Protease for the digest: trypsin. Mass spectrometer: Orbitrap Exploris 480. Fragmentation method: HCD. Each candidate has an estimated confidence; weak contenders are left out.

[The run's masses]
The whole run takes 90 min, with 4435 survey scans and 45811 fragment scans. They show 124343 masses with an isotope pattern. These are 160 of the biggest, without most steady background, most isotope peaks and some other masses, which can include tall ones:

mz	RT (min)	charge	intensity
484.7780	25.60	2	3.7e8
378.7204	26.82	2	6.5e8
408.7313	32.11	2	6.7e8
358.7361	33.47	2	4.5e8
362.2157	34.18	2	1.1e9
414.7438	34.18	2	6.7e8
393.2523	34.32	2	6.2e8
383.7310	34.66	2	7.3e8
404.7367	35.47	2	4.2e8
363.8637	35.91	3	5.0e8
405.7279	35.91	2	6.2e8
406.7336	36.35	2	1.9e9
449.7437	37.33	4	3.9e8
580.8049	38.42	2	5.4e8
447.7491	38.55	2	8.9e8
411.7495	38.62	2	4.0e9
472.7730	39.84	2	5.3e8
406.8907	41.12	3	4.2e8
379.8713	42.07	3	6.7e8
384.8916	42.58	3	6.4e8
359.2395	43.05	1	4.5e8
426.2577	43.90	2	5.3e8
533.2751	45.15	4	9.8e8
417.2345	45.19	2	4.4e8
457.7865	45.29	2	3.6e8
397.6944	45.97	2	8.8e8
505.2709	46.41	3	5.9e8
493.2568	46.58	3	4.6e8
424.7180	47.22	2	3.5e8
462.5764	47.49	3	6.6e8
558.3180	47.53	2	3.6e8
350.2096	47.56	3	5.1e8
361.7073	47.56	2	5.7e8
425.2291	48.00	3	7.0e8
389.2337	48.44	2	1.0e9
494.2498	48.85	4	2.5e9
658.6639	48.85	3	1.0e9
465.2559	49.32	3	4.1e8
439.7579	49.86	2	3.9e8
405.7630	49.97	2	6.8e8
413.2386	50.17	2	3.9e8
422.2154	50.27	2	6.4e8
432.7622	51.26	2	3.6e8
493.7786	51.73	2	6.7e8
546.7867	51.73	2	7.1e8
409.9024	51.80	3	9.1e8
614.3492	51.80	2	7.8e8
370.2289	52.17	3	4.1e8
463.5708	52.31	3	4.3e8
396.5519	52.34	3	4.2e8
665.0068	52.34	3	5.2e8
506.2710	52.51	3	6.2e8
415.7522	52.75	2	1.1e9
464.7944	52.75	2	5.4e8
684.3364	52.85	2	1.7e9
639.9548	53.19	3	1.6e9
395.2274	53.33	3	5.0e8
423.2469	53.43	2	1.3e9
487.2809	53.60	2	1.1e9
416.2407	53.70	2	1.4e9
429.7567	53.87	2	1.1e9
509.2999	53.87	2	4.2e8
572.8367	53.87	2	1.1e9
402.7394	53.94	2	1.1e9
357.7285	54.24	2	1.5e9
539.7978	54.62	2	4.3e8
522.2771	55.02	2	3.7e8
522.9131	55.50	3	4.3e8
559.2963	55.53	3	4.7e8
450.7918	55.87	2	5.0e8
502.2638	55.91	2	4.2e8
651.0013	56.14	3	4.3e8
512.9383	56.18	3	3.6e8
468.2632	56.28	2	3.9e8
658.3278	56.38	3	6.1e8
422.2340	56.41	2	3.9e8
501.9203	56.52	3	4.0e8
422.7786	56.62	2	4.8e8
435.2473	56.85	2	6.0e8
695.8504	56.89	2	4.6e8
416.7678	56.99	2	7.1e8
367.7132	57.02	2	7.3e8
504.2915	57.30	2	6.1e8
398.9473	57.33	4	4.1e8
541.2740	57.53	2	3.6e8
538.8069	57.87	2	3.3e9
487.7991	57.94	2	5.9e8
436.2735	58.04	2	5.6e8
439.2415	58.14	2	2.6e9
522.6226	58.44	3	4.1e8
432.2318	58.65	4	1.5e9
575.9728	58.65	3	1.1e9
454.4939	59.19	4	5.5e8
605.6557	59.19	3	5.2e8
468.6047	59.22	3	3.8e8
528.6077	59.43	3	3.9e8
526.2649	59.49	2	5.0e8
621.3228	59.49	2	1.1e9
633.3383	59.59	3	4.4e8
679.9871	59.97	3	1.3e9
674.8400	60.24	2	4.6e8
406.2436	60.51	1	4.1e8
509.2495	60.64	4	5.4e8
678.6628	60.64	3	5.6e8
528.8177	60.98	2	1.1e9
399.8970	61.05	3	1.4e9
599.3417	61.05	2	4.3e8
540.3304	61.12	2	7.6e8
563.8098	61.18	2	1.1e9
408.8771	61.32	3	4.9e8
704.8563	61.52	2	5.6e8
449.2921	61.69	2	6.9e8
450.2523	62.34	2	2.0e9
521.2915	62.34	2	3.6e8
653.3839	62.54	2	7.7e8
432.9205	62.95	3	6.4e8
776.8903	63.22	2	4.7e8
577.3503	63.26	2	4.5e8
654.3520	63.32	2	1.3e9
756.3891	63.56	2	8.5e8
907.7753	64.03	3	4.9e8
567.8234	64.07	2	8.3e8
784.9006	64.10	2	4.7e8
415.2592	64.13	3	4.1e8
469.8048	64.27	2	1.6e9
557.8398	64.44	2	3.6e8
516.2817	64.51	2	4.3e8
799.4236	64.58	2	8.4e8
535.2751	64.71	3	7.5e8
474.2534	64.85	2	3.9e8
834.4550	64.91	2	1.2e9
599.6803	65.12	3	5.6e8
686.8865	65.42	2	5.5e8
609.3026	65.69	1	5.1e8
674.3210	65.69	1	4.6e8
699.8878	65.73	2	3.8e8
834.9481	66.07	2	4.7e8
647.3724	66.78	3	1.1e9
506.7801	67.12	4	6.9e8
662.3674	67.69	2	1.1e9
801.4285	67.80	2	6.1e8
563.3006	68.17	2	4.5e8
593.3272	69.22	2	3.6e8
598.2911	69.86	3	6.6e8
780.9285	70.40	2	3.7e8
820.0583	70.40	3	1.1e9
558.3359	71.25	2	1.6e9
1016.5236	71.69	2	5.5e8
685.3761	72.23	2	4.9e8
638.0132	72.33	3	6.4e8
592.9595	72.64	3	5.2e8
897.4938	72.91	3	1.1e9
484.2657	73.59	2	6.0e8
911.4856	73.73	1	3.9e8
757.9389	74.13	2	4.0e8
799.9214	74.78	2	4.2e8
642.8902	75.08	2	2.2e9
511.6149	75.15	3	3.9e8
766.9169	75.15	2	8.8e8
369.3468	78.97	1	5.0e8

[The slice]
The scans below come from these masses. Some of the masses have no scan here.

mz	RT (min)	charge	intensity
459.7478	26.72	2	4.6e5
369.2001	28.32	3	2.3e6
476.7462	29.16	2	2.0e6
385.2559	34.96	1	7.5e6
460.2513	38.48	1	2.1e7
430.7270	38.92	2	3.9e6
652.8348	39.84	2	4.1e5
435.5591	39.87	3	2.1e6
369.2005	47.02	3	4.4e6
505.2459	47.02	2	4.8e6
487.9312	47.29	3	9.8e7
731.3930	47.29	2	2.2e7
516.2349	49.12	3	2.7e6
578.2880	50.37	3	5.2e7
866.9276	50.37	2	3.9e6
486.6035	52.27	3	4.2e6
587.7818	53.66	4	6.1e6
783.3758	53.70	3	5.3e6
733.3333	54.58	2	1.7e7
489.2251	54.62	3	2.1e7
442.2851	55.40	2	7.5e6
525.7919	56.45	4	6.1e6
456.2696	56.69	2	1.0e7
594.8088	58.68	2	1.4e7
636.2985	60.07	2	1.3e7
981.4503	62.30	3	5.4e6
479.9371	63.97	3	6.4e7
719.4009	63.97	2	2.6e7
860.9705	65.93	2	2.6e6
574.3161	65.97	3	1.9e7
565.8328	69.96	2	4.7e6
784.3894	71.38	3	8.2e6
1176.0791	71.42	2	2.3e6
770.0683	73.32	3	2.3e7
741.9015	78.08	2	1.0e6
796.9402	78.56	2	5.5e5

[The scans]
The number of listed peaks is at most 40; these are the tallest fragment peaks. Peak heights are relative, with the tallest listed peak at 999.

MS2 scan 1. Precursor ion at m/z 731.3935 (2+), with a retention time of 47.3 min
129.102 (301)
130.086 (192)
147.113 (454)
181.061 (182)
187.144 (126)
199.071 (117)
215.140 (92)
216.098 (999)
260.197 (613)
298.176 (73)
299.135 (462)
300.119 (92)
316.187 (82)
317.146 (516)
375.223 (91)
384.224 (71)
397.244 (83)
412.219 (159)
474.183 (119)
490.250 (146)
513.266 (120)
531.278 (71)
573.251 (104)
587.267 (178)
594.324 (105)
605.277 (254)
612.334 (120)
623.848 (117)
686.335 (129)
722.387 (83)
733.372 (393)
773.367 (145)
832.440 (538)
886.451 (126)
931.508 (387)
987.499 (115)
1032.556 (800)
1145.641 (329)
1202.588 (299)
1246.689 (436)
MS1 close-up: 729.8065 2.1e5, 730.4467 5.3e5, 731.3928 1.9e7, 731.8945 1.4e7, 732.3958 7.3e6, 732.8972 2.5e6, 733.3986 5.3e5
ID: SQTLTVVKDDDIK (confidence 99%)
Fragment annotation:
m/z 129.102: y1-H2O
m/z 130.086: y1-NH3
m/z 147.113: y1
m/z 187.144: internal TL-CO
m/z 199.071: b2-NH3
m/z 215.140: internal TL
m/z 216.098: b2
m/z 260.197: y2
m/z 298.176: internal TLT-H2O
m/z 299.135: b3-H2O
m/z 300.119: b3-NH3
m/z 316.187: internal TLT
m/z 317.146: b3
m/z 375.223: y3
m/z 412.219: b4-H2O
m/z 474.183: internal KDDD
m/z 490.250: y4
m/z 513.266: b5-H2O
m/z 531.278: b5
m/z 587.267: y5-H2O
m/z 605.277: y5
m/z 612.334: b6-H2O
m/z 623.848: y11++
m/z 722.387: p-H2O++
m/z 733.372: y6
m/z 832.440: y7
m/z 931.508: y8
m/z 1032.556: y9
m/z 1145.641: y10
m/z 1202.588: b11
m/z 1246.689: y11

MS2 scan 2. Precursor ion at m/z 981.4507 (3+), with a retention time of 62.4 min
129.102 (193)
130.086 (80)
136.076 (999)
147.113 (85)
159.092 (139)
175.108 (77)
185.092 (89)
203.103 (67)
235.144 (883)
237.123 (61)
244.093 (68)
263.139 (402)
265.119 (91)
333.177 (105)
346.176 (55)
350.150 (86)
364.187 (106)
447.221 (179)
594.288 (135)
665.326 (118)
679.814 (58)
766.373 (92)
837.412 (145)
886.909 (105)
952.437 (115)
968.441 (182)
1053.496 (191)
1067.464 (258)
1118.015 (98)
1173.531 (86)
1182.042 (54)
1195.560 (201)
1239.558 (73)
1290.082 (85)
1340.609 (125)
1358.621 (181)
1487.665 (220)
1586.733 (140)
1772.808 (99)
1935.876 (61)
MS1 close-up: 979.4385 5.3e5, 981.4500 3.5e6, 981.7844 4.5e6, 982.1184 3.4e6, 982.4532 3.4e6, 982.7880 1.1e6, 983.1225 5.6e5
ID: VYTTDQEGIYWVEYKDDATAFNGEK (confidence 99%)
Fragment annotation:
m/z 129.102: y1-H2O
m/z 130.086: y1-NH3
m/z 136.076: Imm-Y
m/z 147.113: y1
m/z 159.092: Imm-W
m/z 175.108: internal TT-CO
m/z 185.092: internal TT-H2O
m/z 203.103: internal TT
m/z 235.144: a2
m/z 237.123: internal YT-CO
m/z 244.093: internal DQ
m/z 263.139: b2
m/z 265.119: internal YT
m/z 333.177: y3
m/z 346.176: b3-H2O
m/z 350.150: internal YW
m/z 364.187: b3
m/z 447.221: y4
m/z 594.288: y5
m/z 665.326: y6
m/z 679.814: y12++
m/z 766.373: y7
m/z 837.412: y8
m/z 886.909: y15++
m/z 952.437: y9
m/z 968.441: y16++
m/z 1053.496: y18++
m/z 1067.464: y10
m/z 1118.015: y19++
m/z 1173.531: y20-NH3++
m/z 1182.042: y20++
m/z 1195.560: y11
m/z 1239.558: y21++
m/z 1290.082: y22++
m/z 1340.609: y23++
m/z 1358.621: y12
m/z 1487.665: y13
m/z 1586.733: y14
m/z 1772.808: y15
m/z 1935.876: y16

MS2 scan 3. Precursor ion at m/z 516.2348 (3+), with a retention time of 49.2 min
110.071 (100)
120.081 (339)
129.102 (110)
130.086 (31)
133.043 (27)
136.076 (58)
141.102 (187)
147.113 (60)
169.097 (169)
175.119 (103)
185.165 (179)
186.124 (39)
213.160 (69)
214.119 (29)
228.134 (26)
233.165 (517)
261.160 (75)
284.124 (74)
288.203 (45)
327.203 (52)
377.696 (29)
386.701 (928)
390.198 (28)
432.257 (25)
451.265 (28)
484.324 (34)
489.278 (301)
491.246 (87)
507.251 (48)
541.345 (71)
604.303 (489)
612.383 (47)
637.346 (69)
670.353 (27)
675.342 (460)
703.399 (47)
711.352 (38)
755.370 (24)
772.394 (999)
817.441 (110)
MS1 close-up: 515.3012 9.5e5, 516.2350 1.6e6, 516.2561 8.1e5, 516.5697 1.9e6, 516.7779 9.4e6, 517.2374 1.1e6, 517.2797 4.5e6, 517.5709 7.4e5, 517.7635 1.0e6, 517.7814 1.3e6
ID: SGC[+57.0215]HGFC[+57.0215]EAGPLVR (confidence 90%)
Fragment annotation:
m/z 110.071: Imm-H
m/z 120.081: Imm-F
m/z 133.043: Imm-C(cam)
m/z 175.119: y1
m/z 484.324: y4
m/z 541.345: y5
m/z 612.383: y6
Probable co-eluting peptide: VLNVITNEK, charge 2, m/z 515.30; its peaks: y1 147.113, b2 213.160, b3 327.203, y3 390.198, y4 491.246, y6 703.399, y7 817.441

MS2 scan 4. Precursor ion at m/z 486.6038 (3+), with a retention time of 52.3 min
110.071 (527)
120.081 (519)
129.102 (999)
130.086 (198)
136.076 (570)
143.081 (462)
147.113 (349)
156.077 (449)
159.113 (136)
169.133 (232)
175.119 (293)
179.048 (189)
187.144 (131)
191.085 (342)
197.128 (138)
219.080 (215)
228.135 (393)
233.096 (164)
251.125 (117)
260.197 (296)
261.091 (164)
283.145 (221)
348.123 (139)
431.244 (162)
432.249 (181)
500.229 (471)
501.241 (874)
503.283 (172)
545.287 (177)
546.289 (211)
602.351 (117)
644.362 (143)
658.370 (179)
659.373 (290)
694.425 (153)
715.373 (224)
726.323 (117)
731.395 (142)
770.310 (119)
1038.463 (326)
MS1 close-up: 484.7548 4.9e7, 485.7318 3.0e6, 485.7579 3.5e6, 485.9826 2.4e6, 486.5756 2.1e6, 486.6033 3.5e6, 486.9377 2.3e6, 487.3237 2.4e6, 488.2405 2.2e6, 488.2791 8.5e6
ID: SKVDTLVTIPNDR (confidence 90%)
Fragment annotation:
m/z 175.119: y1
m/z 251.125: y4++
m/z 501.241: y4
m/z 644.362: b6
m/z 715.373: y6

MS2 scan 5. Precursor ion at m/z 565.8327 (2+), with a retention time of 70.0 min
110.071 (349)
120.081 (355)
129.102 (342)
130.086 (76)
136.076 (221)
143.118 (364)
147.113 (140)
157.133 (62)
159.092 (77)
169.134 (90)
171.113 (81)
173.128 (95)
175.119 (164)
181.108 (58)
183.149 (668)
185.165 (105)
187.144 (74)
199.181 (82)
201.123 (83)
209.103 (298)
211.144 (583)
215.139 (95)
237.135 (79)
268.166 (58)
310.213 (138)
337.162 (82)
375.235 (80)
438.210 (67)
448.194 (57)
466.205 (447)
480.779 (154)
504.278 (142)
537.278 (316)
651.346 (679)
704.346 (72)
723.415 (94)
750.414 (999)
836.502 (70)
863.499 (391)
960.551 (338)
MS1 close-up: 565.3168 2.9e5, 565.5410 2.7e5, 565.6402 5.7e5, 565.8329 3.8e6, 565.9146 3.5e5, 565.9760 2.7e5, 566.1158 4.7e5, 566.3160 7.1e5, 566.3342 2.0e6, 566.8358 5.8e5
ID: GIPLVFEISR (confidence 99%)
Fragment annotation:
m/z 120.081: Imm-F
m/z 143.118: a2
m/z 171.113: b2
m/z 173.128: internal IS-CO
m/z 175.119: y1
m/z 183.149: internal IP-CO
m/z 201.123: internal IS
m/z 211.144: internal IP
m/z 268.166: b3
m/z 310.213: internal PLV
m/z 375.235: y3
m/z 480.779: y8++
m/z 504.278: y4
m/z 651.346: y5
m/z 750.414: y6
m/z 863.499: y7
m/z 960.551: y8

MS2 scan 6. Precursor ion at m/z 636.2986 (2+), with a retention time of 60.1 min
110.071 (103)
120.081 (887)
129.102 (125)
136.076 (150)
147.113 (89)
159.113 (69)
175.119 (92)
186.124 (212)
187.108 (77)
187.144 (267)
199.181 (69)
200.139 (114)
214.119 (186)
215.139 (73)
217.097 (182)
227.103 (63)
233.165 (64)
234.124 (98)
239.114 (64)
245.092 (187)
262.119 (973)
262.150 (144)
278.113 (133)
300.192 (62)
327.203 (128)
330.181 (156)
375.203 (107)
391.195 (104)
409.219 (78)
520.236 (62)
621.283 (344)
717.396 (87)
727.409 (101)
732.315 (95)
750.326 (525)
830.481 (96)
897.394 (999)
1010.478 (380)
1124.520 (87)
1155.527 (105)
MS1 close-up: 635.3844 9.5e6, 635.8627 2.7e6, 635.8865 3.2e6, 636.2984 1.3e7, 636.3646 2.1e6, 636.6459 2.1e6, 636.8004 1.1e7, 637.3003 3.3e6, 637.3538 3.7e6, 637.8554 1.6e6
ID: FNIFETEESR (confidence 99%)
Fragment annotation:
m/z 120.081: Imm-F
m/z 175.119: y1
m/z 234.124: a2
m/z 245.092: b2-NH3
m/z 262.119: b2
m/z 262.150: y2
m/z 375.203: b3
m/z 391.195: y3
m/z 520.236: y4
m/z 621.283: y5
m/z 732.315: y6-H2O
m/z 750.326: y6
m/z 897.394: y7
m/z 1010.478: y8
m/z 1124.520: y9

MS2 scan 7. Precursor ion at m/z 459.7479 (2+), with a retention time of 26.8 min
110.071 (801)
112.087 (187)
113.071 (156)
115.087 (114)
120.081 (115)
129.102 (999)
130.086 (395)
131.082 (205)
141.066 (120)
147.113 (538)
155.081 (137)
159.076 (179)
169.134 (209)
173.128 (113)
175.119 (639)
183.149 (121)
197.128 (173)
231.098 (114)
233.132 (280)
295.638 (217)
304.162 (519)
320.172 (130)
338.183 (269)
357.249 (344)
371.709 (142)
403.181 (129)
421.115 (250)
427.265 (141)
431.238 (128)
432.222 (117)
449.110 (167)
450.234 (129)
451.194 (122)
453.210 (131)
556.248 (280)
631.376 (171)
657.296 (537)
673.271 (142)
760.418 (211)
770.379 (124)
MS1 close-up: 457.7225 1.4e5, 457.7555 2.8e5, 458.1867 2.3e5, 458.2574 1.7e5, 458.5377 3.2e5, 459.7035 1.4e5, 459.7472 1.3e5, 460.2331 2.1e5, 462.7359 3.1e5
ID: GTEELNKK (confidence 85%); alternatively none of these (confidence 15%)
Fragment annotation:
m/z 129.102: y1-H2O
m/z 130.086: y1-NH3
m/z 131.082: a2
m/z 141.066: b2-H2O
m/z 147.113: y1
m/z 159.076: b2
m/z 371.709: y6-H2O++
m/z 431.238: y7++
m/z 631.376: y5
m/z 760.418: y6

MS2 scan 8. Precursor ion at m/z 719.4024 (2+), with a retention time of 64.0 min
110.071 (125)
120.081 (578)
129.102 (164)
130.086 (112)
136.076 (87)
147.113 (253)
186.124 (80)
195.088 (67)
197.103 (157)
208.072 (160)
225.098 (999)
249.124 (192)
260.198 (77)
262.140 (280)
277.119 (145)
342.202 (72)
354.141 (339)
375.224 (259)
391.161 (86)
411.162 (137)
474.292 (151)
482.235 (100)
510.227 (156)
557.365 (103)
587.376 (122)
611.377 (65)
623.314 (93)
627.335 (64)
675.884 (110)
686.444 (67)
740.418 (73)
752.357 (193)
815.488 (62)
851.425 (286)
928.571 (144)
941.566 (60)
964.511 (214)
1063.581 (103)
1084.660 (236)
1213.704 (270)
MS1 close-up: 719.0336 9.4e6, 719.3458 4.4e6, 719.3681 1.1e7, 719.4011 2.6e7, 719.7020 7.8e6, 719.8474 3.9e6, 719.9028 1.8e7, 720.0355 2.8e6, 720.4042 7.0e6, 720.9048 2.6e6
ID: SHEGVLEVLVLDK (confidence 99%)
Fragment annotation:
m/z 110.071: Imm-H
m/z 129.102: y1-H2O
m/z 130.086: y1-NH3
m/z 147.113: y1
m/z 197.103: a2
m/z 225.098: b2
m/z 262.140: y2
m/z 342.202: internal VLE
m/z 354.141: b3
m/z 375.224: y3
m/z 411.162: b4
m/z 474.292: y4
m/z 482.235: a5
m/z 510.227: b5
m/z 587.376: y5
m/z 623.314: b6
m/z 675.884: y12++
m/z 686.444: y6
m/z 752.357: b7
m/z 815.488: y7
m/z 851.425: b8
m/z 928.571: y8
m/z 964.511: b9
m/z 1063.581: b10
m/z 1084.660: y10
m/z 1213.704: y11

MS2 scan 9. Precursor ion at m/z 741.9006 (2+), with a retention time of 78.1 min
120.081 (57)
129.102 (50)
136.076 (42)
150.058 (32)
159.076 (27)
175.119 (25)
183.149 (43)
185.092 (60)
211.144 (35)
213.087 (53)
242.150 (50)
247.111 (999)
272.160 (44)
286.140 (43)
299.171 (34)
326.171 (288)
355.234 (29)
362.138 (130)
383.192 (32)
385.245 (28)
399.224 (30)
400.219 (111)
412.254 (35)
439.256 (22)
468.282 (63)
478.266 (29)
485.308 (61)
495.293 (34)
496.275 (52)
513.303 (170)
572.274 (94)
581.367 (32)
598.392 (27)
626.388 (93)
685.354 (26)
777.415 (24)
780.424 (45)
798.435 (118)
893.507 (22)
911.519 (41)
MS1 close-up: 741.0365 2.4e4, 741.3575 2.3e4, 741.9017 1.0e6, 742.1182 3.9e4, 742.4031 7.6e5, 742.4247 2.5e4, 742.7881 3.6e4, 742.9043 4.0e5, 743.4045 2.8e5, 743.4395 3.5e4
ID: TGLQLIGDIPLDPM (confidence 99%)
Fragment annotation:
m/z 150.058: y1
m/z 159.076: b2
m/z 183.149: internal IP-CO
m/z 185.092: internal DP-CO
m/z 211.144: internal IP
m/z 213.087: internal DP
m/z 242.150: internal LQ
m/z 247.111: y2
m/z 272.160: b3
m/z 286.140: internal IGD
m/z 299.171: internal GLQ
m/z 326.171: internal DIP
m/z 355.234: internal LQL
m/z 362.138: y3
m/z 383.192: b4-NH3
m/z 399.224: internal LIGD
m/z 400.219: b4
m/z 412.254: internal GLQL
m/z 439.256: internal DIPL
m/z 485.308: a5
m/z 495.293: b5-H2O
m/z 496.275: b5-NH3
m/z 513.303: b5
m/z 572.274: y5
m/z 598.392: a6
m/z 626.388: b6
m/z 685.354: y6
m/z 780.424: b8-H2O
m/z 798.435: b8
m/z 893.507: b9-H2O
m/z 911.519: b9

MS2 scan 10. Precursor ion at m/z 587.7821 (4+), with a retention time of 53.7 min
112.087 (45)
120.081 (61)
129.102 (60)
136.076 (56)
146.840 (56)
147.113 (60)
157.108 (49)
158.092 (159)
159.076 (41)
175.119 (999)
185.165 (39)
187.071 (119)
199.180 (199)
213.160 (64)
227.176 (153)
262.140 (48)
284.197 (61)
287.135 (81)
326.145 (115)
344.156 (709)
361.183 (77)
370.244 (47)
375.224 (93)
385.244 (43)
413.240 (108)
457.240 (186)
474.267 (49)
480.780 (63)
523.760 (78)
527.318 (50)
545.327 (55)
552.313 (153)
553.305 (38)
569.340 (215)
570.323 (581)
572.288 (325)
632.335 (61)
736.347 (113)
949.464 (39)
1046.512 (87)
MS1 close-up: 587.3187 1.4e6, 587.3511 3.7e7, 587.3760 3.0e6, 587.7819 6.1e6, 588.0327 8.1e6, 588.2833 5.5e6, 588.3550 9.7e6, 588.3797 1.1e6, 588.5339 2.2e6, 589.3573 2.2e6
ID: KQIFDSQENDPPNVYGFGHR (confidence 90%)
Fragment annotation:
m/z 112.087: Imm-R-NH3
m/z 120.081: b2-H2O++
m/z 136.076: Imm-Y
m/z 157.108: y1-H2O
m/z 158.092: y1-NH3
m/z 175.119: y1
m/z 370.244: b3
m/z 523.760: y9++
m/z 572.288: y10++
m/z 632.335: b5
m/z 736.347: y6
m/z 949.464: y8
m/z 1046.512: y9

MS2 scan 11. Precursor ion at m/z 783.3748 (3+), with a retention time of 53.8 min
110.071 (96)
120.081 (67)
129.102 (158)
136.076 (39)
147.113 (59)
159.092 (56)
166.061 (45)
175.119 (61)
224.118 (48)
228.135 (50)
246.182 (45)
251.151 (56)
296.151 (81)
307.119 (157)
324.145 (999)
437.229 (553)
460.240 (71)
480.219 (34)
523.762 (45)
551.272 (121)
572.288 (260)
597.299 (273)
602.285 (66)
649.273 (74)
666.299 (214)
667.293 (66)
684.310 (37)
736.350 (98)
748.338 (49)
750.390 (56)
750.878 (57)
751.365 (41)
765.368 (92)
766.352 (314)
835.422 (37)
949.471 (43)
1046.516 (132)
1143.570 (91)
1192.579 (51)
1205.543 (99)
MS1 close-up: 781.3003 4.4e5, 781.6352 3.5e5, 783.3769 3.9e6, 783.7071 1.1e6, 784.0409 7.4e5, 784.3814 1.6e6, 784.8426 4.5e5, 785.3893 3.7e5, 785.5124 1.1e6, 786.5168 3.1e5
Same neutral mass as scan 10, at another charge and at about the same time. The peaks in common include that scan's y1, y6, y8, y9, y9++ and y10++.
ID: KQIFDSQENDPPNVYGFGHR (confidence 90%)
Fragment annotation:
m/z 110.071: Imm-H
m/z 120.081: b2-H2O++
m/z 136.076: Imm-Y
m/z 175.119: y1
m/z 523.762: y9++
m/z 572.288: y10++
m/z 736.350: y6
m/z 748.338: b13-H2O++
m/z 835.422: y7
m/z 949.471: y8
m/z 1046.516: y9
m/z 1143.570: y10
m/z 1205.543: b10

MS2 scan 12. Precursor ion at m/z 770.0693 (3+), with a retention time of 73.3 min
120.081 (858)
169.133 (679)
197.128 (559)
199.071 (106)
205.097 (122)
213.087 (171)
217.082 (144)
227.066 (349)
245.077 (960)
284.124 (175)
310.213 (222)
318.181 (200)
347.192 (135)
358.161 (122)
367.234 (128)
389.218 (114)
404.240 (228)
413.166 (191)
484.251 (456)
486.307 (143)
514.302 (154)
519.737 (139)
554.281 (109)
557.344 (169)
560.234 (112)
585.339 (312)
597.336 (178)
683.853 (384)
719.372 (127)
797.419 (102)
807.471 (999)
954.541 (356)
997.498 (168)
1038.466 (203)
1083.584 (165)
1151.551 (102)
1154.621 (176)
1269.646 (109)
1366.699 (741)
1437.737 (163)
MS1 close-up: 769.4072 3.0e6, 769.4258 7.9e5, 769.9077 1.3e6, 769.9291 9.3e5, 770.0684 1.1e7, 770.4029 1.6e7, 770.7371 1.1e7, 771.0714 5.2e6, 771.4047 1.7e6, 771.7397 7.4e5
ID: EDIPVLGFAPDAEFPLIHAEK (confidence 99%)
Fragment annotation:
m/z 120.081: Imm-F
m/z 169.133: internal PV-CO
m/z 197.128: internal PV
m/z 205.097: internal GF
m/z 213.087: internal PD
m/z 217.082: a2
m/z 227.066: b2-H2O
m/z 245.077: b2
m/z 284.124: internal APD
m/z 310.213: internal IPV
m/z 318.181: internal LGF
m/z 347.192: y3
m/z 358.161: b3
m/z 367.234: internal PVLG
m/z 389.218: internal LGFA
m/z 404.240: y7++
m/z 413.166: internal PDAE
m/z 484.251: y4
m/z 514.302: internal PVLGF
m/z 554.281: b5
m/z 560.234: internal PDAEF
m/z 585.339: internal PVLGFA
m/z 597.336: y5
m/z 683.853: y12++
m/z 719.372: y13++
m/z 807.471: y7
m/z 954.541: y8
m/z 1083.584: y9
m/z 1154.621: y10
m/z 1269.646: y11
m/z 1366.699: y12
m/z 1437.737: y13

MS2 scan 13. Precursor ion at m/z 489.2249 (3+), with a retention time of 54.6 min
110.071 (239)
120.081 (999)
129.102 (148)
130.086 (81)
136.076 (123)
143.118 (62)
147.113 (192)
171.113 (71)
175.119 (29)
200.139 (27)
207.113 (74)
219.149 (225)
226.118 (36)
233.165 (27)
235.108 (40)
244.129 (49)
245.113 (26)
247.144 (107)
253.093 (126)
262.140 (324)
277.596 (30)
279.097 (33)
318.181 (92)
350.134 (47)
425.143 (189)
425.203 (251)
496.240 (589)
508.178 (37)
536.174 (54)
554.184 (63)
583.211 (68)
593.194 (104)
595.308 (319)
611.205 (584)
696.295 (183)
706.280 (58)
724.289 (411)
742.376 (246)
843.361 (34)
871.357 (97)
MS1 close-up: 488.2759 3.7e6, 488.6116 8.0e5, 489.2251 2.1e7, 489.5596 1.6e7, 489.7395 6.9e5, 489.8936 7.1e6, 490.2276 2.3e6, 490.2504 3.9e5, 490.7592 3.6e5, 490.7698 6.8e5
ID: HDGDEGLFVAYDK (confidence 99%)
Fragment annotation:
m/z 110.071: Imm-H
m/z 120.081: Imm-F
m/z 129.102: y1-H2O
m/z 130.086: y1-NH3
m/z 136.076: Imm-Y
m/z 143.118: internal GL-CO
m/z 147.113: y1
m/z 171.113: internal GL
m/z 207.113: internal AY-CO
m/z 219.149: internal FV-CO
m/z 235.108: internal AY
m/z 244.129: y2-H2O
m/z 245.113: y2-NH3
m/z 247.144: internal FV
m/z 253.093: b2
m/z 262.140: y2
m/z 277.596: b5++
m/z 279.097: internal YD
m/z 318.181: internal GLF
m/z 350.134: internal AYD
m/z 425.143: b4
m/z 425.203: y3
m/z 496.240: y4
m/z 536.174: b5-H2O
m/z 554.184: b5
m/z 583.211: a6
m/z 593.194: b6-H2O
m/z 595.308: y5
m/z 611.205: b6
m/z 696.295: a7
m/z 706.280: b7-H2O
m/z 724.289: b7
m/z 742.376: y6
m/z 843.361: a8
m/z 871.357: b8

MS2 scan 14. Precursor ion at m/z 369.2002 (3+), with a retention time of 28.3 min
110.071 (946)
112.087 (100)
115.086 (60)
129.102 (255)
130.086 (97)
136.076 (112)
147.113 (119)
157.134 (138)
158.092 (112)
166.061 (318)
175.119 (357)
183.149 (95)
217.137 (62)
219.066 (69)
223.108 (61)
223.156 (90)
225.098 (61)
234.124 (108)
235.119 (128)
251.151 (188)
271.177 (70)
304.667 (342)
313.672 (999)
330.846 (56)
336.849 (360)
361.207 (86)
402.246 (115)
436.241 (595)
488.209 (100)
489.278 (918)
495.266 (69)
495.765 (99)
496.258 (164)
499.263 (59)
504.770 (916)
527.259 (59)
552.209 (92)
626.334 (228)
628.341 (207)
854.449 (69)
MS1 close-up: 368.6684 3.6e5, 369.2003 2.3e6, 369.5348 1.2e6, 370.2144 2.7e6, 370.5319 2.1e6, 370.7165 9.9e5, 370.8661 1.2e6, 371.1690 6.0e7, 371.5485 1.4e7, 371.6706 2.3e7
ID: PHSRPENLR (confidence 99%)
Fragment annotation:
m/z 110.071: Imm-H
m/z 112.087: Imm-R-NH3
m/z 158.092: y1-NH3
m/z 175.119: y1
m/z 225.098: internal HS
m/z 235.119: b2
m/z 271.177: y2-NH3
m/z 336.849: y8+++
m/z 402.246: y3
m/z 436.241: y7++
m/z 495.765: y8-H2O++
m/z 496.258: y8-NH3++
m/z 504.770: y8++
m/z 628.341: y5
m/z 854.449: y7-NH3

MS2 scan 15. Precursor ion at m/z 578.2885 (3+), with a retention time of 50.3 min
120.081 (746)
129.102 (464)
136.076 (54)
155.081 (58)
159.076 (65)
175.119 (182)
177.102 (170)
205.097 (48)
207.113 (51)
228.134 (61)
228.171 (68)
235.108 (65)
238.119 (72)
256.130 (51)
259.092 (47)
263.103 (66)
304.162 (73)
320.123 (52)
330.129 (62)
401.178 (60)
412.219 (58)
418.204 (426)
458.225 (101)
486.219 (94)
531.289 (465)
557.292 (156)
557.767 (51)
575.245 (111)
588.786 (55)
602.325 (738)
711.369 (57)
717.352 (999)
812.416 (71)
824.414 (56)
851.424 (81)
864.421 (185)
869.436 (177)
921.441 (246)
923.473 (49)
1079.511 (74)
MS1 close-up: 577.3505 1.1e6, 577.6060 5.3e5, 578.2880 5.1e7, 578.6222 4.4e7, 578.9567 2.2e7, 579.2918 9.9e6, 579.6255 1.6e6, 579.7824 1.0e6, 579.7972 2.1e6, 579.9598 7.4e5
ID: VKEEAPGTGFDALNER (confidence 98%)
Fragment annotation:
m/z 120.081: Imm-F
m/z 155.081: internal PG
m/z 159.076: internal GT
m/z 175.119: y1
m/z 177.102: internal GF-CO
m/z 205.097: internal GF
m/z 228.134: internal LN
m/z 228.171: b2
m/z 235.108: internal FD-CO
m/z 238.119: internal PGT-H2O
m/z 256.130: internal PGT
m/z 259.092: internal EE
m/z 263.103: internal FD
m/z 304.162: y2
m/z 320.123: internal GFD
m/z 330.129: internal EEA
m/z 401.178: y3-NH3
m/z 418.204: y3
m/z 458.225: internal KEEA
m/z 531.289: y4
m/z 557.292: b5
m/z 575.245: internal PGTGFD
m/z 588.786: y11++
m/z 602.325: y5
m/z 711.369: b7
m/z 717.352: y6
m/z 812.416: b8
m/z 851.424: b9-H2O
m/z 864.421: y7
m/z 869.436: b9
m/z 921.441: y8
m/z 1079.511: y10

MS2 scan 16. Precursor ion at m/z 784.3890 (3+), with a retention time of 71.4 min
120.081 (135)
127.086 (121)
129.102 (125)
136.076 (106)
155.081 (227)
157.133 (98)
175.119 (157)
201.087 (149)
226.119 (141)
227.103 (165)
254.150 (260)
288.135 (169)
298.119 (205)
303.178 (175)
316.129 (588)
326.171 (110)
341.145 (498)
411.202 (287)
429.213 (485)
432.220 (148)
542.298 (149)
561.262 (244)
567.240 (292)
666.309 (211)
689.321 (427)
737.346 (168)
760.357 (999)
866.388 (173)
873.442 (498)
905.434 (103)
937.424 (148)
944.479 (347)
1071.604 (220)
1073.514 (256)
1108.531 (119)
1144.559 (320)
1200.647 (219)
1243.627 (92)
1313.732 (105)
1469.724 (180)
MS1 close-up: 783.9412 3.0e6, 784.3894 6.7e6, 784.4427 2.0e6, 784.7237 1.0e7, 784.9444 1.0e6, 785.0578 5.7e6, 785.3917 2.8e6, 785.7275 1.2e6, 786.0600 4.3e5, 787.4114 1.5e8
ID: EWILPQDPEVAEAIAQEEQR (confidence 99%)
Fragment annotation:
m/z 175.119: y1
m/z 201.087: internal AE
m/z 226.119: internal PQ
m/z 227.103: internal PE
m/z 288.135: a2
m/z 298.119: b2-H2O
m/z 303.178: y2
m/z 316.129: b2
m/z 326.171: internal PEV
m/z 341.145: internal PQD
m/z 411.202: b3-H2O
m/z 429.213: b3
m/z 432.220: y3
m/z 542.298: b4
m/z 561.262: y4
m/z 567.240: internal PQDPE
m/z 666.309: internal PQDPEV
m/z 689.321: y5
m/z 760.357: y6
m/z 873.442: y7
m/z 905.434: y16++
m/z 944.479: y8
m/z 1073.514: y9
m/z 1108.531: b9
m/z 1144.559: y10
m/z 1243.627: y11
m/z 1469.724: y13

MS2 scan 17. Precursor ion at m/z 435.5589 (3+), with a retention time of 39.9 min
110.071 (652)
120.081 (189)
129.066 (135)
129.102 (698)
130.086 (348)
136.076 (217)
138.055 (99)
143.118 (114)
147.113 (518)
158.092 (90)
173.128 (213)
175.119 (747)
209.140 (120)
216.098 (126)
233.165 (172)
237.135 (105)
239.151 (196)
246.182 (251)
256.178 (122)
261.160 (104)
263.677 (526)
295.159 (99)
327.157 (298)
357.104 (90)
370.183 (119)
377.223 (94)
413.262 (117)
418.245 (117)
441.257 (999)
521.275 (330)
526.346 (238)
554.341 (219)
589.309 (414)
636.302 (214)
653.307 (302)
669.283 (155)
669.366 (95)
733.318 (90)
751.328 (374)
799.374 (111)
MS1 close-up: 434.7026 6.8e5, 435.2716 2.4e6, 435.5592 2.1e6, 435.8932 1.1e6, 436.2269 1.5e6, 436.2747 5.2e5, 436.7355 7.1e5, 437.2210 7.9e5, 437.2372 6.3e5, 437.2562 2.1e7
ID: VRQGIDDGSMVK (confidence 99%)
Fragment annotation:
m/z 120.081: b2-NH3++
m/z 129.102: y1-H2O
m/z 130.086: y1-NH3
m/z 147.113: y1
m/z 239.151: b2-NH3
m/z 246.182: y2
m/z 256.178: b2
m/z 377.223: y3
m/z 413.262: a4
m/z 441.257: b4
m/z 521.275: y5
m/z 526.346: a5
m/z 554.341: b5
m/z 636.302: y6
m/z 669.366: b6
m/z 733.318: y7-H2O
m/z 751.328: y7

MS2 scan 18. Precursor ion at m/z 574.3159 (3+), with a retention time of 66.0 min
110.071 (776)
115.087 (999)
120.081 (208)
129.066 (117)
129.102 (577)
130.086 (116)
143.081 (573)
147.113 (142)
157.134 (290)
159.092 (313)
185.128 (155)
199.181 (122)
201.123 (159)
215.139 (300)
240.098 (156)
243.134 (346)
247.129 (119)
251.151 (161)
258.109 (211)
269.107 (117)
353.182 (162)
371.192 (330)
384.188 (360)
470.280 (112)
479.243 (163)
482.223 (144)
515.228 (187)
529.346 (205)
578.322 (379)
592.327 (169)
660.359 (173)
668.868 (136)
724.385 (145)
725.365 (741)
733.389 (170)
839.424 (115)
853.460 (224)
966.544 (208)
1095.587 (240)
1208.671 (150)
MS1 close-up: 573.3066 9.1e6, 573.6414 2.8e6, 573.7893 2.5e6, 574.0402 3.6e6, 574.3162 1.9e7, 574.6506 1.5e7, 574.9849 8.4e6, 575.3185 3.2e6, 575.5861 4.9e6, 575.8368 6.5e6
ID: AALEQLELKPIMHLD (confidence 99%)
Fragment annotation:
m/z 110.071: Imm-H
m/z 115.087: a2
m/z 143.081: b2
m/z 157.134: internal AL-CO
m/z 185.128: internal AL
m/z 215.139: internal LE-CO
m/z 240.098: internal EQ-H2O
m/z 243.134: internal LE
m/z 247.129: y2
m/z 251.151: internal HL
m/z 258.109: internal EQ
m/z 269.107: internal MH
m/z 353.182: internal LEQ-H2O
m/z 371.192: internal LEQ
m/z 384.188: y3
m/z 470.280: internal KPIM
m/z 479.243: internal PIMH
m/z 515.228: y4
m/z 592.327: internal PIMHL
m/z 660.359: y11-NH3++
m/z 668.868: y11++
m/z 724.385: y12-H2O++
m/z 725.365: y6
m/z 733.389: y12++
m/z 853.460: y7
m/z 966.544: y8
m/z 1095.587: y9
m/z 1208.671: y10

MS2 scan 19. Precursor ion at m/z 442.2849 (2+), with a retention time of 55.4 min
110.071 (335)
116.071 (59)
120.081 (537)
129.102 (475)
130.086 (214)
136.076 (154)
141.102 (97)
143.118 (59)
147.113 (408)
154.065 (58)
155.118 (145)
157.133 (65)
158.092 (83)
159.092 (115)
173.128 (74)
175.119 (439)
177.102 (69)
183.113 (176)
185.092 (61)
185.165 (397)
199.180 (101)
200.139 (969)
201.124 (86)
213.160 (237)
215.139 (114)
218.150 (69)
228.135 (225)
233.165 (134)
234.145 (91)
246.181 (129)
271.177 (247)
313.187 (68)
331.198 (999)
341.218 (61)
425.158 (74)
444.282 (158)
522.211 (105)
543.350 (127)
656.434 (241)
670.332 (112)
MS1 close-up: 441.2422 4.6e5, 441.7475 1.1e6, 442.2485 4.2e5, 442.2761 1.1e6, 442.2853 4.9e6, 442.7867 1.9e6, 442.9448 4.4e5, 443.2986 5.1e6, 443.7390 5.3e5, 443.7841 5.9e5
ID: NIIVIPSK (confidence 98%)
Fragment annotation:
m/z 129.102: y1-H2O
m/z 130.086: y1-NH3
m/z 147.113: y1
m/z 185.092: internal PS
m/z 185.165: internal IV-CO
m/z 200.139: a2
m/z 213.160: internal IV
m/z 228.135: b2
m/z 234.145: y2
m/z 313.187: y3-H2O
m/z 331.198: y3
m/z 341.218: b3
m/z 444.282: y4
m/z 543.350: y5
m/z 656.434: y6

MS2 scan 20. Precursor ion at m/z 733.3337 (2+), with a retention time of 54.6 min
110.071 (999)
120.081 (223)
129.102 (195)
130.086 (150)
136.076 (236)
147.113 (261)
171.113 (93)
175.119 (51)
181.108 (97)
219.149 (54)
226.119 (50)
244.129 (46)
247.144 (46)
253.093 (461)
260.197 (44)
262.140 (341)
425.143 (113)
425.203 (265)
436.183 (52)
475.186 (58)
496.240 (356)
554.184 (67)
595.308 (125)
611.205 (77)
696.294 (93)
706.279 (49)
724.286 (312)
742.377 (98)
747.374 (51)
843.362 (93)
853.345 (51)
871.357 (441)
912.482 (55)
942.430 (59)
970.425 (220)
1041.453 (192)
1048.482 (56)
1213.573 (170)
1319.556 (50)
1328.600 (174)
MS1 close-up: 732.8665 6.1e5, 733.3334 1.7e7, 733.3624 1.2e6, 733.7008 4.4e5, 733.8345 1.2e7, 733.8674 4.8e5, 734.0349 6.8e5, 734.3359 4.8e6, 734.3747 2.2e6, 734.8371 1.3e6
Same neutral mass as scan 13, in a different charge state and at about the same time. Shared peaks include that scan's b7, b8, y1, y2, y3, y4, y5 and y6.
ID: HDGDEGLFVAYDK (confidence 99%)
Fragment annotation:
m/z 110.071: Imm-H
m/z 120.081: Imm-F
m/z 129.102: y1-H2O
m/z 130.086: y1-NH3
m/z 136.076: Imm-Y
m/z 147.113: y1
m/z 171.113: internal GL
m/z 219.149: internal FV-CO
m/z 244.129: y2-H2O
m/z 247.144: internal FV
m/z 253.093: b2
m/z 262.140: y2
m/z 425.143: b4
m/z 425.203: y3
m/z 436.183: b8++
m/z 496.240: y4
m/z 554.184: b5
m/z 595.308: y5
m/z 611.205: b6
m/z 696.294: a7
m/z 706.279: b7-H2O
m/z 724.286: b7
m/z 742.377: y6
m/z 843.362: a8
m/z 853.345: b8-H2O
m/z 871.357: b8
m/z 912.482: y8
m/z 942.430: a9
m/z 970.425: b9
m/z 1041.453: b10
m/z 1213.573: y11
m/z 1319.556: b12
m/z 1328.600: y12

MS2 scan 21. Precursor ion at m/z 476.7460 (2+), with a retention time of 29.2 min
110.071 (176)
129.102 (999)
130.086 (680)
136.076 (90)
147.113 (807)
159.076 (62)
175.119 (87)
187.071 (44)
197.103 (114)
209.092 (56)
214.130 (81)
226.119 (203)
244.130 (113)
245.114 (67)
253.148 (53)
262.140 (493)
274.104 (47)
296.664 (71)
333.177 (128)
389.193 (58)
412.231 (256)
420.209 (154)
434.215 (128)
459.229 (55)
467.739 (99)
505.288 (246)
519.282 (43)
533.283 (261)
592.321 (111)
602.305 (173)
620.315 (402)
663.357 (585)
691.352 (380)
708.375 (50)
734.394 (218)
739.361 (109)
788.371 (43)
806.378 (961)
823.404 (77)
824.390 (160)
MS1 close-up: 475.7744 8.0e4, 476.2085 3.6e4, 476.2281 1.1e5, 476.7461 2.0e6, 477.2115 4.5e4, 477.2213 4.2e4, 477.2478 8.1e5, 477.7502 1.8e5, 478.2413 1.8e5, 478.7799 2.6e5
ID: GRGYVSADK (confidence 99%)
Fragment annotation:
m/z 129.102: y1-H2O
m/z 130.086: y1-NH3
m/z 136.076: Imm-Y
m/z 147.113: y1
m/z 159.076: internal SA
m/z 187.071: internal AD
m/z 197.103: b2-NH3
m/z 214.130: b2
m/z 244.130: y2-H2O
m/z 245.114: y2-NH3
m/z 262.140: y2
m/z 274.104: internal SAD
m/z 333.177: y3
m/z 420.209: y4
m/z 434.215: b4
m/z 467.739: p-H2O++
m/z 505.288: a5
m/z 519.282: y5
m/z 533.283: b5
m/z 592.321: a6
m/z 602.305: b6-H2O
m/z 620.315: b6
m/z 663.357: a7
m/z 691.352: b7
m/z 739.361: y7
m/z 788.371: b8-H2O
m/z 806.378: b8

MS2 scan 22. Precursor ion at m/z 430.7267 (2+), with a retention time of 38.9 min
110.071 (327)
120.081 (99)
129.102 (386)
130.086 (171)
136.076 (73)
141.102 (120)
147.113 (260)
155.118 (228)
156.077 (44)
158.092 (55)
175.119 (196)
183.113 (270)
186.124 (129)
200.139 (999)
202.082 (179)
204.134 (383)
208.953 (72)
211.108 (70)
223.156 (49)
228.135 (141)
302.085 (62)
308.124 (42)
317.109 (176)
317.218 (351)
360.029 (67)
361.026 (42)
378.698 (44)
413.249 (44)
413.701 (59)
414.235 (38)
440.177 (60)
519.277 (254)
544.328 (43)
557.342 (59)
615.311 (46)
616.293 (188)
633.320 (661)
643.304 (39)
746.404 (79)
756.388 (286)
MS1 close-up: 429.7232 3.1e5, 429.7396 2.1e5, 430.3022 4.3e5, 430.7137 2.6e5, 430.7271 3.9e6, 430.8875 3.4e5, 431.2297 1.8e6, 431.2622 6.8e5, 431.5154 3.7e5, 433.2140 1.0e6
ID: NLNSDLGK (confidence 99%)
Fragment annotation:
m/z 129.102: y1-H2O
m/z 130.086: y1-NH3
m/z 147.113: y1
m/z 186.124: y2-H2O
m/z 200.139: a2
m/z 202.082: internal NS
m/z 204.134: y2
m/z 211.108: b2-NH3
m/z 228.135: b2
m/z 317.109: internal NSD
m/z 317.218: y3
m/z 414.235: y4-H2O
m/z 519.277: y5
m/z 615.311: y6-H2O
m/z 616.293: y6-NH3
m/z 633.320: y6
m/z 746.404: y7

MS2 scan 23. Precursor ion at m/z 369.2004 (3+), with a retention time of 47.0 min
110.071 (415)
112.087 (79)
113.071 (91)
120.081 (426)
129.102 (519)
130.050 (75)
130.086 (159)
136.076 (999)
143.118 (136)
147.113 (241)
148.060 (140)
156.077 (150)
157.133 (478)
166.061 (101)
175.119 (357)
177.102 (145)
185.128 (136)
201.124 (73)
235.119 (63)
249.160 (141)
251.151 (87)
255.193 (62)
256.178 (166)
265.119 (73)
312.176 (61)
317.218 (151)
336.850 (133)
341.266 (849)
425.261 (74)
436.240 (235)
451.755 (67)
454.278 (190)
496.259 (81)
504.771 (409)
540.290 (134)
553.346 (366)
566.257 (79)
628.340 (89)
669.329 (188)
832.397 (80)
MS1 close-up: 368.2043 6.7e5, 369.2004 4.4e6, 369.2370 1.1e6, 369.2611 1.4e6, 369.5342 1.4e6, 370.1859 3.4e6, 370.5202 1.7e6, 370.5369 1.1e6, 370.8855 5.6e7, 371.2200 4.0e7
The same precursor as scan 14, but 19 min later. Shared peaks include that scan's b2, y1, y5, y7++, y8++ and y8+++.
ID: PHSRPENLR (confidence 98%)
Fragment annotation:
m/z 110.071: Imm-H
m/z 112.087: Imm-R-NH3
m/z 175.119: y1
m/z 235.119: b2
m/z 336.850: y8+++
m/z 436.240: y7++
m/z 496.259: y8-NH3++
m/z 504.771: y8++
m/z 628.340: y5

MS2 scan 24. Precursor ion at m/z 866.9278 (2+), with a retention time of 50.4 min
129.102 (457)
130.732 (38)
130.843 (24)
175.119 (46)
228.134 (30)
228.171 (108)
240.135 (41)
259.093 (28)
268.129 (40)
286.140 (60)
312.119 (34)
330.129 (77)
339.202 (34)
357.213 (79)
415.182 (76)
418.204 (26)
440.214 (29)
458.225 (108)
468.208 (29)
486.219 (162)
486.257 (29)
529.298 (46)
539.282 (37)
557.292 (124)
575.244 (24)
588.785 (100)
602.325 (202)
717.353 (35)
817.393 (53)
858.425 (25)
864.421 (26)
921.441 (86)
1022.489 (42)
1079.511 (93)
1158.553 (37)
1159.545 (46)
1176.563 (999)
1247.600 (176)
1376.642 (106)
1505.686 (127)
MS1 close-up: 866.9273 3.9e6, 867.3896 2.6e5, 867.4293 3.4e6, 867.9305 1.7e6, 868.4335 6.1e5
Same neutral mass as scan 15, in a different charge state and at about the same time. The peaks in common include that scan's y1, y3, y5, y6, y7, y8, y10 and y11++.
ID: VKEEAPGTGFDALNER (confidence 99%)
Fragment annotation:
m/z 175.119: y1
m/z 228.134: internal LN
m/z 228.171: b2
m/z 259.093: internal EE
m/z 312.119: internal EEA-H2O
m/z 330.129: internal EEA
m/z 339.202: b3-H2O
m/z 357.213: b3
m/z 418.204: y3
m/z 458.225: internal KEEA
m/z 486.257: b4
m/z 529.298: a5
m/z 539.282: b5-H2O
m/z 557.292: b5
m/z 575.244: internal PGTGFD
m/z 588.785: y11++
m/z 602.325: y5
m/z 717.353: y6
m/z 817.393: y15++
m/z 864.421: y7
m/z 921.441: y8
m/z 1022.489: y9
m/z 1079.511: y10
m/z 1158.553: y11-H2O
m/z 1159.545: y11-NH3
m/z 1176.563: y11
m/z 1247.600: y12
m/z 1376.642: y13
m/z 1505.686: y14

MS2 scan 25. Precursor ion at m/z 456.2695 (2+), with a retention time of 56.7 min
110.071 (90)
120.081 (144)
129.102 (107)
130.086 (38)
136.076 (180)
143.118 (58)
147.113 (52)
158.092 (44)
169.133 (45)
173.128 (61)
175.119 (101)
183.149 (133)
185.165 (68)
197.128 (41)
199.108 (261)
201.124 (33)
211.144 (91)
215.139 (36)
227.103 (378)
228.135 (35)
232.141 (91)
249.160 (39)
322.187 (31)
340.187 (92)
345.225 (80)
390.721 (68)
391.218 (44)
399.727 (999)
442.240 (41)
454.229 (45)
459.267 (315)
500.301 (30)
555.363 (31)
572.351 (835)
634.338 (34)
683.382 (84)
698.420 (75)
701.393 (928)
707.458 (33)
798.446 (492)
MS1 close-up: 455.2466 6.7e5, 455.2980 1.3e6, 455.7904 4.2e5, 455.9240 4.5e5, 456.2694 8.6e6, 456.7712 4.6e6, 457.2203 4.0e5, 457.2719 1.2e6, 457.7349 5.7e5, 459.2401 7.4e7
ID: LPELNIGR (confidence 99%)
Fragment annotation:
m/z 158.092: y1-NH3
m/z 175.119: y1
m/z 183.149: a2
m/z 199.108: internal PE-CO
m/z 211.144: b2
m/z 227.103: internal PE
m/z 228.135: internal LN
m/z 232.141: y2
m/z 340.187: b3
m/z 345.225: y3
m/z 390.721: y7-H2O++
m/z 391.218: y7-NH3++
m/z 399.727: y7++
m/z 442.240: y4-NH3
m/z 454.229: internal PELN
m/z 459.267: y4
m/z 572.351: y5
m/z 683.382: y6-H2O
m/z 701.393: y6
m/z 798.446: y7

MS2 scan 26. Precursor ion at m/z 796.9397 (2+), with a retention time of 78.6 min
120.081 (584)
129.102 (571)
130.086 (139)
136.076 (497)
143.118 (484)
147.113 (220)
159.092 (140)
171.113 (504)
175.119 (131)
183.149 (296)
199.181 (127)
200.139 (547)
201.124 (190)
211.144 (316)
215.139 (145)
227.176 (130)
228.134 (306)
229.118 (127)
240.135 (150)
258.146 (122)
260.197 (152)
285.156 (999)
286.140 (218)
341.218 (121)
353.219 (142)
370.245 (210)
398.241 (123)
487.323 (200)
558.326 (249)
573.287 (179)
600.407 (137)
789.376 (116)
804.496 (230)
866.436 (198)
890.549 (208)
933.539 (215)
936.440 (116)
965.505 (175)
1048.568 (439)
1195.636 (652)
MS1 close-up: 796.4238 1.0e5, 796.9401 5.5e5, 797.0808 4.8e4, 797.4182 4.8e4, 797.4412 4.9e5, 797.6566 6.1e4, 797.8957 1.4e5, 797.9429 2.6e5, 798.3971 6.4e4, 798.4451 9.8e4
ID: GLNIFDEGFLNLLK (confidence 99%)
Fragment annotation:
m/z 120.081: Imm-F
m/z 129.102: y1-H2O
m/z 130.086: y1-NH3
m/z 143.118: a2
m/z 147.113: y1
m/z 171.113: b2
m/z 199.181: internal LL-CO
m/z 200.139: internal LN-CO
m/z 227.176: internal LL
m/z 228.134: internal LN
m/z 260.197: y2
m/z 285.156: b3
m/z 341.218: internal LNI
m/z 370.245: a4
m/z 398.241: b4
m/z 487.323: y4
m/z 600.407: y5
m/z 789.376: b7
m/z 804.496: y7
m/z 933.539: y8
m/z 1048.568: y9
m/z 1195.636: y10

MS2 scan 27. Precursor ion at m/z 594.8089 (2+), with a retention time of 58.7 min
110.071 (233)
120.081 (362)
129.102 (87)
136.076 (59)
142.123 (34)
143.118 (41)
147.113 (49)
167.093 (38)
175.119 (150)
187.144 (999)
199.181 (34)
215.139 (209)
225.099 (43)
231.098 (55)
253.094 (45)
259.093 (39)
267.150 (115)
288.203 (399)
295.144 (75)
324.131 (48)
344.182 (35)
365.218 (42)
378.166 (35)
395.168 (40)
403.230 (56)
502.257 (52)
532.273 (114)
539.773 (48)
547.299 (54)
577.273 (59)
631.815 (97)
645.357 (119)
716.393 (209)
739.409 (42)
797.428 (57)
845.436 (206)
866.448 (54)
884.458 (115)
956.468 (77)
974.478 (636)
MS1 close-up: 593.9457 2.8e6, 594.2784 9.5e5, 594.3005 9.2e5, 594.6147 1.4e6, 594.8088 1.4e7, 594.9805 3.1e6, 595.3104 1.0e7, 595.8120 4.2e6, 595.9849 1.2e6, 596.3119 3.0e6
ID: TIEEAIEDIR (confidence 99%)
Fragment annotation:
m/z 175.119: y1
m/z 187.144: a2
m/z 215.139: b2
m/z 231.098: internal EE-CO
m/z 259.093: internal EE
m/z 288.203: y2
m/z 344.182: b3
m/z 403.230: y3
m/z 532.273: y4
m/z 645.357: y5
m/z 716.393: y6
m/z 845.436: y7
m/z 956.468: y8-H2O
m/z 974.478: y8

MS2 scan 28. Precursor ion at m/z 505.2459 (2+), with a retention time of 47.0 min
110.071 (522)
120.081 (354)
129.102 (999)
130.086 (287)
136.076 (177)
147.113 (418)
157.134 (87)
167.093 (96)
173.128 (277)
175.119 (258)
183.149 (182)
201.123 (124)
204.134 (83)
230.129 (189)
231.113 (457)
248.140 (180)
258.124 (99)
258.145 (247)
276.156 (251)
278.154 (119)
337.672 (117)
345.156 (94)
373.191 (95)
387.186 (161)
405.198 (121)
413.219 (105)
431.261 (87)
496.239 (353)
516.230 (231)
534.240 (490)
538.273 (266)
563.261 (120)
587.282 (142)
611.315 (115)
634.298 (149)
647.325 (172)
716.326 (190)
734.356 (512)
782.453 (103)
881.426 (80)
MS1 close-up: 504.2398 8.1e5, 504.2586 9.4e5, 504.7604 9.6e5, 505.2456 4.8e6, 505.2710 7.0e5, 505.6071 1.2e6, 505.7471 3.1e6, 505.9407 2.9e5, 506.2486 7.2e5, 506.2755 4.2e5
ID: QFSIEEEK (confidence 99%)
Fragment annotation:
m/z 120.081: Imm-F
m/z 129.102: y1-H2O
m/z 130.086: y1-NH3
m/z 147.113: y1
m/z 173.128: internal SI-CO
m/z 201.123: internal SI
m/z 248.140: a2
m/z 258.124: b2-H2O
m/z 258.145: y2-H2O
m/z 276.156: y2
m/z 345.156: b3-H2O
m/z 387.186: y3-H2O
m/z 405.198: y3
m/z 496.239: p-H2O++
m/z 516.230: y4-H2O
m/z 534.240: y4
m/z 587.282: b5-H2O
m/z 647.325: y5
m/z 716.326: b6-H2O
m/z 734.356: y6
m/z 881.426: y7

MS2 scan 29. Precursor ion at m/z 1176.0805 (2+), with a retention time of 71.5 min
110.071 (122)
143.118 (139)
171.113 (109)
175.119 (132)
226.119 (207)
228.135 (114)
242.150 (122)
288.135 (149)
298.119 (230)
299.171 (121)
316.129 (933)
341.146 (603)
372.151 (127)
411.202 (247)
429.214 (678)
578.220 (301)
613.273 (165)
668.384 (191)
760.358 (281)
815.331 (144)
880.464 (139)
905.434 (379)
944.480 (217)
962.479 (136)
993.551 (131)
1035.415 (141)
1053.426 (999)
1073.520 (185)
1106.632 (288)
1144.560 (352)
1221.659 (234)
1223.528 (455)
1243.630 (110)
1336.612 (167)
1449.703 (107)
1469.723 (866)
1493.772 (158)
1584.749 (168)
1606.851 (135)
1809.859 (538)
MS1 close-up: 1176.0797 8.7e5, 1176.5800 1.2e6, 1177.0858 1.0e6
Same neutral mass as scan 16, at another charge and at about the same time. Shared peaks include scan 16's y1, y6, y8, y9, y10, y11, y13 and y16++.
ID: EWILPQDPEVAEAIAQEEQR (confidence 99%)
Fragment annotation:
m/z 143.118: internal VA-CO
m/z 171.113: internal VA
m/z 175.119: y1
m/z 226.119: internal PQ
m/z 288.135: a2
m/z 298.119: b2-H2O
m/z 316.129: b2
m/z 341.146: internal PQD
m/z 411.202: b3-H2O
m/z 429.214: b3
m/z 760.358: y6
m/z 905.434: y16++
m/z 944.480: y8
m/z 1073.520: y9
m/z 1144.560: y10
m/z 1243.630: y11
m/z 1469.723: y13
m/z 1584.749: y14
m/z 1809.859: y16

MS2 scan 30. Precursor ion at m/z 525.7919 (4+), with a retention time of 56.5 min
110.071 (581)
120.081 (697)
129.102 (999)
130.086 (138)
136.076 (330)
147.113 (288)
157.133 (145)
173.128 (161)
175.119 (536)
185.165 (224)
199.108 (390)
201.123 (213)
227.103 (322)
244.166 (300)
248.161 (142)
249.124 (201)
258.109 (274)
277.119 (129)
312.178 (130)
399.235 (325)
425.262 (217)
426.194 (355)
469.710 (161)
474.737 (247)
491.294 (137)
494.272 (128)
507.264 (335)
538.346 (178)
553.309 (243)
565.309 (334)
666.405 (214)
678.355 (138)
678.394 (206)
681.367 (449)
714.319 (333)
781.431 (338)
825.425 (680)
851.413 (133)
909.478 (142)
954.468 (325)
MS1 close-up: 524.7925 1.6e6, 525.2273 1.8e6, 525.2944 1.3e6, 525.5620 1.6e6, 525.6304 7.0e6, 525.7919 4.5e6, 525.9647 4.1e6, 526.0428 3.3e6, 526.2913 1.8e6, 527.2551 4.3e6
ID: KLAGVLTDLHFSPTETSKR (confidence 60%); alternatively none of these (confidence 40%)
Fragment annotation:
m/z 110.071: Imm-H
m/z 120.081: Imm-F
m/z 175.119: y1
m/z 399.235: b11+++
m/z 491.294: y4
m/z 494.272: b14+++
m/z 781.431: b8-NH3

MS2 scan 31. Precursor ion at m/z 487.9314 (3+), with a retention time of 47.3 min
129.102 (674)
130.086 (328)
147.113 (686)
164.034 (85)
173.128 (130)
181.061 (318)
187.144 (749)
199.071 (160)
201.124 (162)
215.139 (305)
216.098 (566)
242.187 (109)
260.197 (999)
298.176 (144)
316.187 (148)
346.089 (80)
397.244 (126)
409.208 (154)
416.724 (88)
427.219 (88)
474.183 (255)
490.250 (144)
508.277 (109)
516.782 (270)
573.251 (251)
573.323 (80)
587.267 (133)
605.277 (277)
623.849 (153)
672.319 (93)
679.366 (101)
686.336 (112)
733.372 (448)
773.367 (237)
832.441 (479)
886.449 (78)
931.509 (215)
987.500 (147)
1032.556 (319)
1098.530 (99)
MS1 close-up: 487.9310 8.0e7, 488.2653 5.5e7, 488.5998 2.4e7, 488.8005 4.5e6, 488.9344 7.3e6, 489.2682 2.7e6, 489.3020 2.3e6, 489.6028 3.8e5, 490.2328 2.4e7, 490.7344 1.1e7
Same neutral mass as scan 1, at another charge and at about the same time. Shared peaks include scan 1's y2, y4, y5, y6, y7, y8, y9 and y11++.
ID: SQTLTVVKDDDIK (confidence 99%)
Fragment annotation:
m/z 129.102: y1-H2O
m/z 130.086: y1-NH3
m/z 147.113: y1
m/z 173.128: internal TV-CO
m/z 187.144: internal TL-CO
m/z 199.071: b2-NH3
m/z 201.124: internal TV
m/z 215.139: internal TL
m/z 216.098: b2
m/z 242.187: y2-H2O
m/z 260.197: y2
m/z 298.176: internal TLT-H2O
m/z 316.187: internal TLT
m/z 346.089: internal DDD
m/z 416.724: y7++
m/z 474.183: internal KDDD
m/z 490.250: y4
m/z 516.782: y9++
m/z 573.323: y10++
m/z 587.267: y5-H2O
m/z 605.277: y5
m/z 623.849: y11++
m/z 679.366: y12-NH3++
m/z 733.372: y6
m/z 832.441: y7
m/z 931.509: y8
m/z 1032.556: y9

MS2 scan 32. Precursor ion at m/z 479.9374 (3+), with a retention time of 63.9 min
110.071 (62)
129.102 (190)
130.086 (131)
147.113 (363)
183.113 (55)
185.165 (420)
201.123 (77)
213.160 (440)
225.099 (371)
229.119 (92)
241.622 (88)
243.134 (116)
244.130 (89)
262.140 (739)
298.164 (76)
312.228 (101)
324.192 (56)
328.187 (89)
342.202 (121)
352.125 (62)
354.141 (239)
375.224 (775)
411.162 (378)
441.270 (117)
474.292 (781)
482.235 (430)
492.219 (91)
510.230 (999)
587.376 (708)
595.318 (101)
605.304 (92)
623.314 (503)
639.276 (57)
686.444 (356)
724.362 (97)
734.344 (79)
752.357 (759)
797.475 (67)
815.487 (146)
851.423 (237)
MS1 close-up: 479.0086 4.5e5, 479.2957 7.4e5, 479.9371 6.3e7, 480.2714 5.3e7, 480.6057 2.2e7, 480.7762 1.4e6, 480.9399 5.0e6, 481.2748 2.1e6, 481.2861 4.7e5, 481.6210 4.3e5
Same neutral mass as scan 8, at another charge and at about the same time. The peaks in common include that scan's b8, y1, y2, y3, y4, y5, y6 and y7.
ID: SHEGVLEVLVLDK (confidence 99%)
Fragment annotation:
m/z 110.071: Imm-H
m/z 129.102: y1-H2O
m/z 130.086: y1-NH3
m/z 147.113: y1
m/z 185.165: internal VL-CO
m/z 201.123: internal EV-CO
m/z 213.160: internal VL
m/z 225.099: b2
m/z 229.119: internal EV
m/z 243.134: internal LE
m/z 244.130: y2-H2O
m/z 262.140: y2
m/z 312.228: internal VLV
m/z 324.192: internal VLE-H2O
m/z 328.187: internal VLD
m/z 342.202: internal VLE
m/z 354.141: b3
m/z 375.224: y3
m/z 411.162: b4
m/z 441.270: internal VLEV
m/z 474.292: y4
m/z 482.235: a5
m/z 492.219: b5-H2O
m/z 510.230: b5
m/z 587.376: y5
m/z 595.318: a6
m/z 605.304: b6-H2O
m/z 623.314: b6
m/z 686.444: y6
m/z 724.362: a7
m/z 734.344: b7-H2O
m/z 752.357: b7
m/z 797.475: y7-H2O
m/z 815.487: y7
m/z 851.423: b8

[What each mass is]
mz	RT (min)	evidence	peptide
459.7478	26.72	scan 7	GTEELNKK
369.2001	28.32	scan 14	PHSRPENLR
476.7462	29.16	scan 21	GRGYVSADK
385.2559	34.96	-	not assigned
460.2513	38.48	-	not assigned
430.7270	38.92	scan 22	NLNSDLGK
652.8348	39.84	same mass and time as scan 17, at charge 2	VRQGIDDGSMVK
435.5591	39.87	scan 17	VRQGIDDGSMVK
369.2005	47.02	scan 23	PHSRPENLR
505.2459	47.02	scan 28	QFSIEEEK
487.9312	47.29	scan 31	SQTLTVVKDDDIK
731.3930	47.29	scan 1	SQTLTVVKDDDIK
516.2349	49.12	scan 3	SGC[+57.0215]HGFC[+57.0215]EAGPLVR
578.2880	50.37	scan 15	VKEEAPGTGFDALNER
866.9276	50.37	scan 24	VKEEAPGTGFDALNER
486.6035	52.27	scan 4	SKVDTLVTIPNDR
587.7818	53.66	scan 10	KQIFDSQENDPPNVYGFGHR
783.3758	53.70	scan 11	KQIFDSQENDPPNVYGFGHR
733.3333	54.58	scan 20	HDGDEGLFVAYDK
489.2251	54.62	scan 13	HDGDEGLFVAYDK
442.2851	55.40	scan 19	NIIVIPSK
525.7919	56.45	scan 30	KLAGVLTDLHFSPTETSKR (uncertain)
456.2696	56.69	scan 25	LPELNIGR
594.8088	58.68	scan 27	TIEEAIEDIR
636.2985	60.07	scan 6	FNIFETEESR
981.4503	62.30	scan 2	VYTTDQEGIYWVEYKDDATAFNGEK
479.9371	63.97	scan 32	SHEGVLEVLVLDK
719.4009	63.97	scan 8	SHEGVLEVLVLDK
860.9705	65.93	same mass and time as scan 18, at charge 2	AALEQLELKPIMHLD
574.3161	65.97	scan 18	AALEQLELKPIMHLD
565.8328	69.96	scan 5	GIPLVFEISR
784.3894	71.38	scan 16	EWILPQDPEVAEAIAQEEQR
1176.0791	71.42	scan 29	EWILPQDPEVAEAIAQEEQR
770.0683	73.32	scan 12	EDIPVLGFAPDAEFPLIHAEK
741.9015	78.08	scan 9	TGLQLIGDIPLDPM
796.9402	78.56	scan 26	GLNIFDEGFLNLLK